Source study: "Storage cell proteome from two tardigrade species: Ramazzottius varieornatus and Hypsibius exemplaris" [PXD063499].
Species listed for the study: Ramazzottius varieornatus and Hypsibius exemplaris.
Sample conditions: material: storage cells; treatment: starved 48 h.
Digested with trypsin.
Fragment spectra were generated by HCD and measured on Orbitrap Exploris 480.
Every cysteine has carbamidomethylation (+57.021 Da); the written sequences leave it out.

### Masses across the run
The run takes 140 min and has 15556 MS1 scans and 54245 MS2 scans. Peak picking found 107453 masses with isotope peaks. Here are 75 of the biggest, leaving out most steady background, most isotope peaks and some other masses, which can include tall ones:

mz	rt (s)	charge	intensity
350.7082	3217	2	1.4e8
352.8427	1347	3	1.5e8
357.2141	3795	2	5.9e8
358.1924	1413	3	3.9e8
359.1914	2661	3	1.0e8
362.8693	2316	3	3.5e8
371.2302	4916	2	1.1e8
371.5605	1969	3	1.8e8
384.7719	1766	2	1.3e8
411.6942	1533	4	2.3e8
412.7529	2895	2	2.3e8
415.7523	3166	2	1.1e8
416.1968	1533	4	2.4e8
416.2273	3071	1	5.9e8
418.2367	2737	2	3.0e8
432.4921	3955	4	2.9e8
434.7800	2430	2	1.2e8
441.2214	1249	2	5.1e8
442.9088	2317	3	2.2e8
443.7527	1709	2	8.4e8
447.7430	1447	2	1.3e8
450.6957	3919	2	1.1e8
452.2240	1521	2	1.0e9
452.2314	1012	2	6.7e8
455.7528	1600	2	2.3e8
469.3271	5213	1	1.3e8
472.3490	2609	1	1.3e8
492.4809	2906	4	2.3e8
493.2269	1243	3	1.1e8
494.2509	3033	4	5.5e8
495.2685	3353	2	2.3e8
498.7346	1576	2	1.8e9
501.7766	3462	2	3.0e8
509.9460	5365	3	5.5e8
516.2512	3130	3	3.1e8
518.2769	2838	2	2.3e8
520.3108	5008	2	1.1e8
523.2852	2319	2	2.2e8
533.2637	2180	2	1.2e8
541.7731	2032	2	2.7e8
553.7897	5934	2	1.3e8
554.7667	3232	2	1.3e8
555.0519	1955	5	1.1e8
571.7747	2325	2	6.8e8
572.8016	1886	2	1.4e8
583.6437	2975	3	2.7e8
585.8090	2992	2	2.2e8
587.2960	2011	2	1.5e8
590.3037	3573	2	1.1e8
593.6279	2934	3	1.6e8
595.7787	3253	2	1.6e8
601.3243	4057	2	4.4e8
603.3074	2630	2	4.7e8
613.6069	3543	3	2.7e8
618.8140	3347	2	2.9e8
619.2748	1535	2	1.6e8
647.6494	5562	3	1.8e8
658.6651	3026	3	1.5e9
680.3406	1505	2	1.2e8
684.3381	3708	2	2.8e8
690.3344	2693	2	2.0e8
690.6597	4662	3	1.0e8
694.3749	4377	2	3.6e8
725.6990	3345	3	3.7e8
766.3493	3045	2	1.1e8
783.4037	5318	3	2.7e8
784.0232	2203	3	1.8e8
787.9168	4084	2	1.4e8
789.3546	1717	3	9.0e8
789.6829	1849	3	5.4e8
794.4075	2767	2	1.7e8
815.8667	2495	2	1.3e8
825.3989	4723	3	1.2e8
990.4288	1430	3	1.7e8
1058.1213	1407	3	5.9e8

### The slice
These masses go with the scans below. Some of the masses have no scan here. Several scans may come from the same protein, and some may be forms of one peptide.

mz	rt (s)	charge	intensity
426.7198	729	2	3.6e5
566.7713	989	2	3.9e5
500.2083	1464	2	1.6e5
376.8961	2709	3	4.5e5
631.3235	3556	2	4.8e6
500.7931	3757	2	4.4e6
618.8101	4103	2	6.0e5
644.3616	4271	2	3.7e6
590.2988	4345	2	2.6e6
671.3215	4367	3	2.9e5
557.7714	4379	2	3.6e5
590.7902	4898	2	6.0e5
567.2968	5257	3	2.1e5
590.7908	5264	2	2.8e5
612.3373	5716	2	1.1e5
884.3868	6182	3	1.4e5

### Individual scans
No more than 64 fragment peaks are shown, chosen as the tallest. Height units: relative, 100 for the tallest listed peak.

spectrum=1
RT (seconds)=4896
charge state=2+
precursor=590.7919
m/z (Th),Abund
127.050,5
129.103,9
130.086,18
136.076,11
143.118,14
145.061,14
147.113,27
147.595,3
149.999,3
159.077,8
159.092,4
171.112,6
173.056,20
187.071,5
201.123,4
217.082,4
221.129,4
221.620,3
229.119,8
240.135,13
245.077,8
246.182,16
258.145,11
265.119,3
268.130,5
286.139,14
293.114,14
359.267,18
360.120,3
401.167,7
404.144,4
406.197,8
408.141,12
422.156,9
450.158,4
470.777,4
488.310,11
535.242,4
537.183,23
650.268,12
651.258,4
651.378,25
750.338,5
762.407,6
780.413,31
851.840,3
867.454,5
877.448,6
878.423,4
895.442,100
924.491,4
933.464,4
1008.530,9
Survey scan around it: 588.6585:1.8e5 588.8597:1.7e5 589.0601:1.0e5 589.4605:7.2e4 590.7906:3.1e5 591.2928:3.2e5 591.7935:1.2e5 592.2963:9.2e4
Explained peaks: 129.103 (y1-H2O); 130.086 (y1-NH3); 136.076 (Imm-Y); 143.118 (GL-CO internal); 145.061 (a2); 147.113 (y1); 171.112 (GL internal); 173.056 (b2); 201.123 (LD-CO internal); 217.082 (DE-CO internal); 229.119 (LD internal); 245.077 (DE internal); 246.182 (y2); 258.145 (a3); 265.119 (EY-CO internal); 268.130 (b3-H2O); 286.139 (b3); 293.114 (EY internal); 359.267 (y3); 401.167 (b4); 404.144 (EYE-H2O internal); 406.197 (YEL internal); 408.141 (DEY internal); 422.156 (EYE internal); 488.310 (y4); 535.242 (EYEL internal); 537.183 (DEYE internal); 651.378 (y5); 762.407 (y6-H2O); 780.413 (y6); 878.423 (y7-NH3); 895.442 (y7); 1008.530 (y8)
Peptide call: N(+0.98)GLDEYELVK
Match confidence: 0.98
Could also be: none found

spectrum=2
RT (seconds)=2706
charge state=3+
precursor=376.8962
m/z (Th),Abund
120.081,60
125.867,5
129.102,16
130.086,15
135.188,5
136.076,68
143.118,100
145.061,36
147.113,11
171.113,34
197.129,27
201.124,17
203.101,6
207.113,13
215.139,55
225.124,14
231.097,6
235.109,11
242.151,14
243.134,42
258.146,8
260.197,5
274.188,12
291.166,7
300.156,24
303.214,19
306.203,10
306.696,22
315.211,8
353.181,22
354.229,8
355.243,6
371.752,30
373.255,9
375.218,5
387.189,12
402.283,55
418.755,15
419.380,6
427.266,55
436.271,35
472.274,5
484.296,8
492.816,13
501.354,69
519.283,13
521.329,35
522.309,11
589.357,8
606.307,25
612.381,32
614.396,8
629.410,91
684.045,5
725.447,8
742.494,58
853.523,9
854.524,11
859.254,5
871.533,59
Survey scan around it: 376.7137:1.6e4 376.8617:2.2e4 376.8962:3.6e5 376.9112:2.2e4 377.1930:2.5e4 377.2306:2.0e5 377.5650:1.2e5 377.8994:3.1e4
Explained peaks: 129.102 (y1-H2O); 130.086 (y1-NH3); 143.118 (GI-CO internal); 145.061 (b2); 147.113 (y1); 171.113 (GI internal); 215.139 (IE-CO internal); 225.124 (IE-H2O internal); 242.151 (LQ internal); 243.134 (IE internal); 258.146 (b3); 300.156 (GIE internal); 303.214 (y2); 306.696 (y5-NH3++); 315.211 (y5++); 355.243 (VVR internal); 371.752 (y6++); 387.189 (b4); 402.283 (y3); 427.266 (y7-H2O++); 436.271 (y7++); 484.296 (y8-NH3++); 492.816 (y8++); 501.354 (y4); 521.329 (y9++); 612.381 (y5-NH3); 629.410 (y5); 742.494 (y6); 853.523 (y7-H2O); 854.524 (y7-NH3); 871.533 (y7)
Peptide call: SGIELQVVRK
Match confidence: 0.99
Could also be: none found

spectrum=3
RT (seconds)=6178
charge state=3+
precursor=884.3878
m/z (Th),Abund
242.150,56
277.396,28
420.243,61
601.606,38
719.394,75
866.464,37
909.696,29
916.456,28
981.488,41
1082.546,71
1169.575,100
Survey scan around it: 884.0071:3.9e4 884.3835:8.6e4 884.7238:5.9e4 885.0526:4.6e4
Explained peaks: 242.150 (b2); 420.243 (y4); 719.394 (y7); 866.464 (y8); 981.488 (y9); 1082.546 (y10); 1169.575 (y11)
Peptide call: LQDTEDDGYGNSWSTDFAEVTTAK via the M+1 peak
Match confidence: 0.90
Could also be: none found

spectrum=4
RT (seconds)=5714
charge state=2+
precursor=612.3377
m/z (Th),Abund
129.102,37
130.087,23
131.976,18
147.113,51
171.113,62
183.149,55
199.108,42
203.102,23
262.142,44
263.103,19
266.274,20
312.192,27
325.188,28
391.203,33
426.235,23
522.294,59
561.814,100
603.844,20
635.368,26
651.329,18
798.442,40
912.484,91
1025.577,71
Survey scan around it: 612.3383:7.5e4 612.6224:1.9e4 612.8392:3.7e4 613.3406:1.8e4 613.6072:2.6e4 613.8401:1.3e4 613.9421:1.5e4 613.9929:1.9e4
Explained peaks: 129.102 (y1-H2O); 130.087 (y1-NH3); 147.113 (y1); 171.113 (a2); 199.108 (b2); 262.142 (y2); 312.192 (b3); 325.188 (PLN internal); 426.235 (b4); 522.294 (y4); 561.814 (y9++); 798.442 (y6); 912.484 (y7); 1025.577 (y8)
Peptide call: TPLNYIFLDK
Match confidence: 0.99
Could also be: none found

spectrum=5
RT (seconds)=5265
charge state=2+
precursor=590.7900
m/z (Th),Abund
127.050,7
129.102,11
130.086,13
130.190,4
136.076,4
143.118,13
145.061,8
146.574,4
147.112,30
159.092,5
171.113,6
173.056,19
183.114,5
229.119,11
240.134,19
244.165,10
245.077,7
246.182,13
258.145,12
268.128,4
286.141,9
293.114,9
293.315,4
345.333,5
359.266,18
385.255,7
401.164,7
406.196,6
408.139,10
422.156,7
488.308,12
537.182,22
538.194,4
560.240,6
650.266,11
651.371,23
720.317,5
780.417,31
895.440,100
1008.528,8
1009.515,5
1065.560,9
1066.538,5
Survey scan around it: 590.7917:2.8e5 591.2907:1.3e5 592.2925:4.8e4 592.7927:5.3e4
The same precursor as scan 1, but 6 min later. Recurring here: that scan's y1, y2, y3, y4, y5, y6, y7 and y8.
Explained peaks: 129.102 (y1-H2O); 130.086 (y1-NH3); 136.076 (Imm-Y); 143.118 (GL-CO internal); 145.061 (a2); 147.112 (y1); 171.113 (GL internal); 173.056 (b2); 229.119 (LD internal); 245.077 (DE internal); 246.182 (y2); 258.145 (a3); 268.128 (b3-H2O); 286.141 (b3); 293.114 (EY internal); 359.266 (y3); 401.164 (b4); 406.196 (YEL internal); 408.139 (DEY internal); 422.156 (EYE internal); 488.308 (y4); 537.182 (DEYE internal); 651.371 (y5); 780.417 (y6); 895.440 (y7); 1008.528 (y8); 1065.560 (y9)
Peptide call: N(+0.98)GLDEYELVK
Match confidence: 0.95
Could also be: none found

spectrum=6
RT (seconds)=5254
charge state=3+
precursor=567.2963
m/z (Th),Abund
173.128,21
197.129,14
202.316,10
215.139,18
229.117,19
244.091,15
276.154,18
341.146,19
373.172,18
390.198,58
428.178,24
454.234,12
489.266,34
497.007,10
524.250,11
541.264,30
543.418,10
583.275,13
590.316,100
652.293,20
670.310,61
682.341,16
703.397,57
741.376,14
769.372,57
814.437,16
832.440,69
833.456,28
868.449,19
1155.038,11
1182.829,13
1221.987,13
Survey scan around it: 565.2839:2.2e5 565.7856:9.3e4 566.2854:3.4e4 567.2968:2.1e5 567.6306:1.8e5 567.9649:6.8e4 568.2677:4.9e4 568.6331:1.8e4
Explained peaks: 197.129 (IT-H2O internal); 215.139 (IT internal); 229.117 (EV internal); 244.091 (DQ internal); 276.154 (y2); 341.146 (PDQ internal); 373.172 (y3-NH3); 390.198 (y3); 428.178 (b4); 489.266 (y4); 541.264 (b5); 583.275 (PDQLE internal); 590.316 (y5); 652.293 (b6-H2O); 670.310 (b6); 682.341 (PDQLEV internal); 703.397 (y6); 741.376 (a7); 769.372 (b7); 814.437 (y7-H2O); 832.440 (y7); 868.449 (b8)
Peptide call: SPDQLEVVEITVNEK
Match confidence: 0.99
Could also be: none found

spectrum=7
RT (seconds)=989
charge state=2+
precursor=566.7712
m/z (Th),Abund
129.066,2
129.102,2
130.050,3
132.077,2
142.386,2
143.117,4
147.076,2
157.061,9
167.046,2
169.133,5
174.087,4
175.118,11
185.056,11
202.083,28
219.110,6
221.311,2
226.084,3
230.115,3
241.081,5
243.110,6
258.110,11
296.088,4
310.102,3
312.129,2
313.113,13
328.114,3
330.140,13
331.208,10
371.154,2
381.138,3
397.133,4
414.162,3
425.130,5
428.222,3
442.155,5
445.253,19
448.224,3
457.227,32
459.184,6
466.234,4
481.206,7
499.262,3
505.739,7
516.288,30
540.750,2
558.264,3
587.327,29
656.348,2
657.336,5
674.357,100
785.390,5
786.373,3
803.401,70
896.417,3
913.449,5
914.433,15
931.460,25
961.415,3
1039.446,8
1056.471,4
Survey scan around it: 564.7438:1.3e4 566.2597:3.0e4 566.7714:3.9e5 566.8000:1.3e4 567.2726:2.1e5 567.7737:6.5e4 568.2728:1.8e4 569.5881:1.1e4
Explained peaks: 174.087 (a2); 175.118 (y1); 185.056 (b2-NH3); 202.083 (b2); 230.115 (SAA internal); 243.110 (NQ internal); 258.110 (QE internal); 312.129 (b3-H2O); 313.113 (b3-NH3); 330.140 (b3); 331.208 (y3); 428.222 (y4-NH3); 442.155 (b4-NH3); 445.253 (y4); 457.227 (y9-H2O++); 459.184 (b4); 466.234 (y9++); 499.262 (y5-NH3); 516.288 (y5); 587.327 (y6); 656.348 (y7-H2O); 657.336 (y7-NH3); 674.357 (y7); 785.390 (y8-H2O); 786.373 (y8-NH3); 803.401 (y8); 913.449 (y9-H2O); 914.433 (y9-NH3); 931.460 (y9)
Peptide call: SNQESAANGVR
Match confidence: 0.99
Could also be: none found

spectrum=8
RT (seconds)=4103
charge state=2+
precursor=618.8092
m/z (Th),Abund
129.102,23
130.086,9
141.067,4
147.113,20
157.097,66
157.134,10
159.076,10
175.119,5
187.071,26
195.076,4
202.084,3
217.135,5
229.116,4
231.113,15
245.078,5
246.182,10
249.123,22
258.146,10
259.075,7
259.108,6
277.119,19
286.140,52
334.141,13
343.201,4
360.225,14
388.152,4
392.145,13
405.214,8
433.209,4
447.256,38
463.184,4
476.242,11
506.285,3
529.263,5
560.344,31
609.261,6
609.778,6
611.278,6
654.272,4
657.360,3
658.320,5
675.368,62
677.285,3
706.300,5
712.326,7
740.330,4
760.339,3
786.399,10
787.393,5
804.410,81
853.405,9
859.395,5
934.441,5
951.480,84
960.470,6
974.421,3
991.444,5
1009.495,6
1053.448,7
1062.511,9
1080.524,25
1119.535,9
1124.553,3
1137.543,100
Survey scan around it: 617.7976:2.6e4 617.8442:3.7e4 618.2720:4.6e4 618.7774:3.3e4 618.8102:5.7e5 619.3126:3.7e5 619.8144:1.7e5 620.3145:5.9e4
Explained peaks: 129.102 (a2); 130.086 (y1-NH3); 147.113 (y1); 157.097 (b2); 159.076 (GE-CO internal); 187.071 (GE internal); 202.084 (SN internal); 229.116 (DL internal); 245.078 (ED internal); 246.182 (y2); 249.123 (EF-CO internal); 258.146 (a3); 259.108 (EF-H2O internal); 277.119 (EF internal); 286.140 (b3); 334.141 (GEF internal); 343.201 (y3-NH3); 360.225 (y3); 392.145 (FED internal); 405.214 (a4); 433.209 (b4); 447.256 (y4); 463.184 (GEFE internal); 476.242 (y8++); 560.344 (y5); 657.360 (y6-H2O); 675.368 (y6); 677.285 (b6); 786.399 (y7-H2O); 787.393 (y7-NH3); 804.410 (y7); 951.480 (y8); 974.421 (b9-NH3); 991.444 (b9); 1062.511 (y9-H2O); 1080.524 (y9); 1119.535 (y10-H2O); 1137.543 (y10)
Peptide call: VGEFEDLSNVK
Match confidence: 0.99
Could also be: none found

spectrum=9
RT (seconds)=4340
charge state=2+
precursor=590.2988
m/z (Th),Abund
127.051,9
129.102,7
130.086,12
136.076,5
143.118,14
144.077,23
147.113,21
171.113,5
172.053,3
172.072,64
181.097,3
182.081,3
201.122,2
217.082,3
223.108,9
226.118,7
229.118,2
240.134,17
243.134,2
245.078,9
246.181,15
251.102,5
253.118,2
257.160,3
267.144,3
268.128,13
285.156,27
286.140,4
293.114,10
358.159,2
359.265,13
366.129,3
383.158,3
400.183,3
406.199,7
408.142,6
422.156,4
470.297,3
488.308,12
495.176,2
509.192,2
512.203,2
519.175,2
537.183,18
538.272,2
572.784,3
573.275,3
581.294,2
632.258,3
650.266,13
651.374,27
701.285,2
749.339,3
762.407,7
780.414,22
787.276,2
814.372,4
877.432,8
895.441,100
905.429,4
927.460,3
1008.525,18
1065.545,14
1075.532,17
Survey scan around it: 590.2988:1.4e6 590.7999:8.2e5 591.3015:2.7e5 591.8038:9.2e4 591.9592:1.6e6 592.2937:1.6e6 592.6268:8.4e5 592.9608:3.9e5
Against scan 5, this peptide measures about 0.98 Da lighter. Shared peaks include that scan's y2, y3, y4, y5, y6, y7, y8 and y9. Moved by the same mass: scan 5's b2 to 172.072, b3 to 285.156, b4 to 400.183.
Explained peaks: 129.102 (y1-H2O); 130.086 (y1-NH3); 136.076 (Imm-Y); 143.118 (GL-CO internal); 144.077 (a2); 147.113 (y1); 171.113 (GL internal); 172.072 (b2); 201.122 (LD-CO internal); 217.082 (DE-CO internal); 229.118 (LD internal); 243.134 (EL internal); 245.078 (DE internal); 246.181 (y2); 257.160 (a3); 267.144 (b3-H2O); 268.128 (b3-NH3); 285.156 (b3); 286.140 (GLD internal); 293.114 (EY internal); 358.159 (LDE internal); 359.265 (y3); 383.158 (b4-NH3); 400.183 (b4); 406.199 (YEL internal); 408.142 (DEY internal); 422.156 (EYE internal); 470.297 (y4-H2O); 488.308 (y4); 512.203 (b5-NH3); 537.183 (DEYE internal); 581.294 (prec-H2O++); 651.374 (y5); 762.407 (y6-H2O); 780.414 (y6); 877.432 (y7-H2O); 895.441 (y7); 1008.525 (y8); 1065.545 (y9)
Peptide call: NGLDEYELVK
Match confidence: 0.99
Could also be: none found

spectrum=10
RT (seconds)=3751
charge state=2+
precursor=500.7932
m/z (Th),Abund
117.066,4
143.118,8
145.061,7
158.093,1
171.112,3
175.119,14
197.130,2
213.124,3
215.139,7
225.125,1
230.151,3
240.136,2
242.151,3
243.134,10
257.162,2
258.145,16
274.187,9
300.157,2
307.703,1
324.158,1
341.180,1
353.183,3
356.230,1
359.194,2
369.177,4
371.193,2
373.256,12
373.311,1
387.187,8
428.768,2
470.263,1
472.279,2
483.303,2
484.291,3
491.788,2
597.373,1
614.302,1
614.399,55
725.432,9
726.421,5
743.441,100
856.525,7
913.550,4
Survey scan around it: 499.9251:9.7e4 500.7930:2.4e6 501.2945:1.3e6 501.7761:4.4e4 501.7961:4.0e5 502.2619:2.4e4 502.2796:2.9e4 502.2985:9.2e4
Relative to scan 2, this peptide measures about 128.09 Da lighter. Shared peaks include scan 2's b2, b3 and b4. Shifted by that mass, divided by the ion's charge: that scan's y2 to 175.119 (y1 here), y3 to 274.187 (y2 here), y4 to 373.256 (y3 here), y6 to 614.399 (y5 here), y6++ to 307.703 (y5++ here).
Explained peaks: 117.066 (a2); 143.118 (GI-CO internal); 145.061 (b2); 158.093 (y1-NH3); 171.112 (GI internal); 175.119 (y1); 215.139 (IE-CO internal); 225.125 (IE-H2O internal); 230.151 (a3); 240.136 (b3-H2O); 242.151 (LQ internal); 243.134 (IE internal); 257.162 (y2-NH3); 258.145 (b3); 274.187 (y2); 300.157 (GIE internal); 307.703 (y5++); 353.183 (ELQ-H2O internal); 356.230 (y3-NH3); 359.194 (a4); 369.177 (b4-H2O); 371.193 (ELQ internal); 373.256 (y3); 387.187 (b4); 428.768 (y7++); 470.263 (ELQV internal); 483.303 (y4-H2O); 484.291 (y4-NH3); 491.788 (prec-H2O++); 597.373 (y5-NH3); 614.399 (y5); 725.432 (y6-H2O); 726.421 (y6-NH3); 743.441 (y6); 856.525 (y7); 913.550 (y8)
Peptide call: SGIELQVVR
Match confidence: 0.99
Could also be: none found

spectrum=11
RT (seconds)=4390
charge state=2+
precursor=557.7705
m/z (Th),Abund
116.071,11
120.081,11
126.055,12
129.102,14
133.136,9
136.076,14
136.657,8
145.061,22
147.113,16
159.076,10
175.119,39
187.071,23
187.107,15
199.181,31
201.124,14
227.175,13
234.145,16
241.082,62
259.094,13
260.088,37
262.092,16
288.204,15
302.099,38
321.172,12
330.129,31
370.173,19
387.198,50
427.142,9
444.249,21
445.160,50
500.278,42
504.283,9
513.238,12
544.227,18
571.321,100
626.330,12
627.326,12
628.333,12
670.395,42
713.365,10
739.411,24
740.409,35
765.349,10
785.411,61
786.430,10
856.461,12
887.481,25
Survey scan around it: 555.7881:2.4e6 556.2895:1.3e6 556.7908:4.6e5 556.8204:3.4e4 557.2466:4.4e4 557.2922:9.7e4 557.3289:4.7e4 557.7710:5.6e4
Explained peaks: 116.071 (a1); 159.076 (DA-CO internal); 175.119 (y1); 187.071 (DA internal); 241.082 (b2-H2O); 259.094 (b2); 302.099 (DAD internal); 330.129 (b3); 370.173 (y3-NH3); 387.198 (y3); 427.142 (b4-H2O); 445.160 (b4); 500.278 (y4); 544.227 (b5); 571.321 (y5); 670.395 (y6); 785.411 (y7); 856.461 (y8)
Peptide call: (+42.01)-TDADVALPDR
Match confidence: 0.99
Could also be: none found

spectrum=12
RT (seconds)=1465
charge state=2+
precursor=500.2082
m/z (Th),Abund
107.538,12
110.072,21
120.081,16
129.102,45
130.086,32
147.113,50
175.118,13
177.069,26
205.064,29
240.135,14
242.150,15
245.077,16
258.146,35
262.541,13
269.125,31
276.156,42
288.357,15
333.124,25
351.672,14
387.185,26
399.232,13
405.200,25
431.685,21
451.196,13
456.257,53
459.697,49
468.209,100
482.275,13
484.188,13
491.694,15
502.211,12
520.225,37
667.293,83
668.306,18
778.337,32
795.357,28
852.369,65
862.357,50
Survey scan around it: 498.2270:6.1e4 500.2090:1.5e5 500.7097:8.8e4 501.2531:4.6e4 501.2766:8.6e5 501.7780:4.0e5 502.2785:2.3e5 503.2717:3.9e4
Explained peaks: 120.081 (Imm-F); 129.102 (y1-H2O); 130.086 (y1-NH3); 147.113 (y1); 177.069 (a2); 205.064 (b2); 245.077 (DE internal); 258.146 (y2-H2O); 269.125 (b3-CH4SO); 276.156 (y2); 333.124 (b3); 387.185 (y3-H2O); 405.200 (y3); 468.209 (prec-CH4SO++); 491.694 (prec-NH3++); 502.211 (y4-H2O); 520.225 (y4); 667.293 (y5); 795.357 (y6); 852.369 (y7)
Peptide call: M(+15.99)GQFDEEK
Match confidence: 0.99
Could also be: none found

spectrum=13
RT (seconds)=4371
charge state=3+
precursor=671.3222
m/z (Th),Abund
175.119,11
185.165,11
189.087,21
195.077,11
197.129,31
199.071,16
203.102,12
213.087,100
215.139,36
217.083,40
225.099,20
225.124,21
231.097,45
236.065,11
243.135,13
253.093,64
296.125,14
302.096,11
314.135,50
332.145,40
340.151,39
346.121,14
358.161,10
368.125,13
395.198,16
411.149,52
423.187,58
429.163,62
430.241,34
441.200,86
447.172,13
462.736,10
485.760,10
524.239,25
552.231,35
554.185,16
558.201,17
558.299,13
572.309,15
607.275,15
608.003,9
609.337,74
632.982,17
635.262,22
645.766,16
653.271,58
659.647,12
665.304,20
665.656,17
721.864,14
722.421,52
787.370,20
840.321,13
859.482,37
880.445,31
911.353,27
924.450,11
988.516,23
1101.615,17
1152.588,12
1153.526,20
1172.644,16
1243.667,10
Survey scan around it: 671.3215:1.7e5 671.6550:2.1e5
Explained peaks: 175.119 (y1); 225.099 (a2); 253.093 (b2); 302.096 (DDA internal); 368.125 (b3); 395.198 (y3); 430.241 (y7++); 447.172 (b9-H2O++); 485.760 (y8-H2O++); 554.185 (b5); 609.337 (y5); 632.982 (y17+++); 645.766 (b12++); 665.304 (prec-H2O+++); 665.656 (prec-NH3+++); 722.421 (y6); 840.321 (b8); 859.482 (y7); 880.445 (y16++); 911.353 (b9); 988.516 (y8); 1101.615 (y9); 1172.644 (y10); 1243.667 (y11)
Peptide call: DHDDAQSAALEHITLYGR
Match confidence: 0.99
Could also be: none found

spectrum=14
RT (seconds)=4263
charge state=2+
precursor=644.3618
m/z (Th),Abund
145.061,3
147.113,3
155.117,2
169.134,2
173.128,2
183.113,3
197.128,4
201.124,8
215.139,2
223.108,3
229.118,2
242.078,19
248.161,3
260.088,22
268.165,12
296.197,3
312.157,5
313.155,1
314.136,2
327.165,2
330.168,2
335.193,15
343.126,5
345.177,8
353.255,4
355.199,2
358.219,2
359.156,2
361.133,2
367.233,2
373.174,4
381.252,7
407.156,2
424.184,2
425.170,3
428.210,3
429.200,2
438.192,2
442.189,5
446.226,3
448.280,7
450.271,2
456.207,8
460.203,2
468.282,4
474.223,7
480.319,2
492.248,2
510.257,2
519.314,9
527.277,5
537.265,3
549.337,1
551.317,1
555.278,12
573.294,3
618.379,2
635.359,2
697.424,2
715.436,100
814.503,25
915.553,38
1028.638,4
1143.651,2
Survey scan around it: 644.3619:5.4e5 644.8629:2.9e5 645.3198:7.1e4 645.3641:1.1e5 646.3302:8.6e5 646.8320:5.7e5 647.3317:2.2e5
Explained peaks: 145.061 (b2); 147.113 (y1); 169.134 (VP-CO internal); 173.128 (TV-CO internal); 183.113 (TV-H2O internal); 197.128 (VP internal); 201.124 (TV internal); 215.139 (LT internal); 229.118 (DL internal); 242.078 (b3-H2O); 248.161 (y2); 260.088 (b3); 268.165 (PVA internal); 296.197 (VPV internal); 312.157 (DLT-H2O internal); 330.168 (DLT internal); 335.193 (y3); 345.177 (a4); 358.219 (y7++); 367.233 (VPVA internal); 373.174 (b4); 381.252 (PVAI internal); 446.226 (a5); 448.280 (y4); 456.207 (b5-H2O); 468.282 (PVAIS internal); 474.223 (b5); 519.314 (y5); 555.278 (b6-H2O); 573.294 (b6); 618.379 (y6); 635.359 (prec-H2O++); 697.424 (y7-H2O); 715.436 (y7); 814.503 (y8); 915.553 (y9); 1028.638 (y10); 1143.651 (y11)
Peptide call: GSDLTVPVAISTK
Match confidence: 0.99
Could also be: none found

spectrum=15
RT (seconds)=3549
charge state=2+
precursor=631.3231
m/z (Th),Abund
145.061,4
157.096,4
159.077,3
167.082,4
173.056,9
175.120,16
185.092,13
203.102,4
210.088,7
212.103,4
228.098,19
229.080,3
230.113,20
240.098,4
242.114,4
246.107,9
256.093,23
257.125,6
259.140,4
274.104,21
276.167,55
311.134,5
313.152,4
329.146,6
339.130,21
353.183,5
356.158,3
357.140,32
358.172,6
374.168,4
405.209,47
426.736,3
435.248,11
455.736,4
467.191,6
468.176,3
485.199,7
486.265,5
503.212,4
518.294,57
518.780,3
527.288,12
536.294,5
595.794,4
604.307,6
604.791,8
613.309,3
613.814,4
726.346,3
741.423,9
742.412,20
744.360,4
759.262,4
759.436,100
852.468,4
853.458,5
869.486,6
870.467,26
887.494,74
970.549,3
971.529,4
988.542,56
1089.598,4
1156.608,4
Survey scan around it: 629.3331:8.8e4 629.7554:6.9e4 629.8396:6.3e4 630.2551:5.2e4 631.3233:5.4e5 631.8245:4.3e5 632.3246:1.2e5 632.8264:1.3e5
Explained peaks: 145.061 (a2); 159.077 (GT internal); 173.056 (b2); 175.120 (y1); 185.092 (TT-H2O internal); 203.102 (TT internal); 212.103 (TQ-H2O internal); 230.113 (TQ internal); 246.107 (a3); 256.093 (b3-H2O); 257.125 (QQ internal); 259.140 (y2-NH3); 274.104 (b3); 276.167 (y2); 357.140 (b4-H2O); 358.172 (TQQ internal); 405.209 (y3); 435.248 (y7-H2O++); 485.199 (b5-H2O); 486.265 (y8-NH3++); 503.212 (b5); 518.294 (y4); 536.294 (y9-H2O++); 726.346 (b7-H2O); 741.423 (y6-H2O); 742.412 (y6-NH3); 759.436 (y6); 869.486 (y7-H2O); 870.467 (y7-NH3); 887.494 (y7); 988.542 (y8); 1089.598 (y9)
Peptide call: DGTTQQLLETR
Match confidence: 0.99
Could also be: none found

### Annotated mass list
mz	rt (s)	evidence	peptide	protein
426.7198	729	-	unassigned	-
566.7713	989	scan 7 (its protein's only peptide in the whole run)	SNQESAANGVR	Glycine zipper domain-containing protein (A0A1D1VMJ3) (rests on one peptide)
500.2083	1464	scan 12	M(+15.99)GQFDEEK	CAP-Gly domain-containing protein (A0A1D1W5A9)
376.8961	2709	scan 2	SGIELQVVRK	Aquaporin-3 (A0A1D1UPF1)
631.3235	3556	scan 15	DGTTQQLLETR	Aquaporin-3 (A0A1D1UPF1)
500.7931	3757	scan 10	SGIELQVVR	Aquaporin-3 (A0A1D1UPF1)
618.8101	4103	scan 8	VGEFEDLSNVK	CAP-Gly domain-containing protein (A0A1D1W5A9)
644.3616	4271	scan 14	GSDLTVPVAISTK	Aquaporin-3 (A0A1D1UPF1)
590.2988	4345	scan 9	NGLDEYELVK	Aquaporin-3 (A0A1D1UPF1)
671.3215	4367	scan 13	DHDDAQSAALEHITLYGR	MACPF domain-containing protein (A0A1D1UGE4)
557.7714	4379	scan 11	(+42.01)-TDADVALPDR	Aquaporin-3 (A0A1D1UPF1)
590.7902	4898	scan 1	N(+0.98)GLDEYELVK	Aquaporin-3 (A0A1D1UPF1)
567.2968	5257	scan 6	SPDQLEVVEITVNEK	MACPF domain-containing protein (A0A1D1UGE4)
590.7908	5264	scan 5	N(+0.98)GLDEYELVK	Aquaporin-3 (A0A1D1UPF1)
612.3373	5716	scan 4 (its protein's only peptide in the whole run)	TPLNYIFLDK	Uncharacterized protein (A0A1D1UKV0) (rests on one peptide)
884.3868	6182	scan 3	LQDTEDDGYGNSWSTDFAEVTTAK via the M+1 peak	MACPF domain-containing protein (A0A1D1UGE4)

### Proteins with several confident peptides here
- Scans 1, 2, 5, 9, 10, 11, 14 and 15: 6 peptides of Aquaporin-3 (RvY_00973-1, A0A1D1UPF1). These scans cover residues 2-11, 287-306 and 312-335 of its 335 residues.
- Scans 3, 6 and 13: 3 peptides of MACPF domain-containing protein (RvY_01464-1, A0A1D1UGE4). These scans cover residues 104-136 and 807-830 of its 1026 residues.
- Scans 8 and 12: 2 peptides of CAP-Gly domain-containing protein (RvY_17197-1, A0A1D1W5A9). These scans cover residues 93-103 and 128-135 of its 241 residues.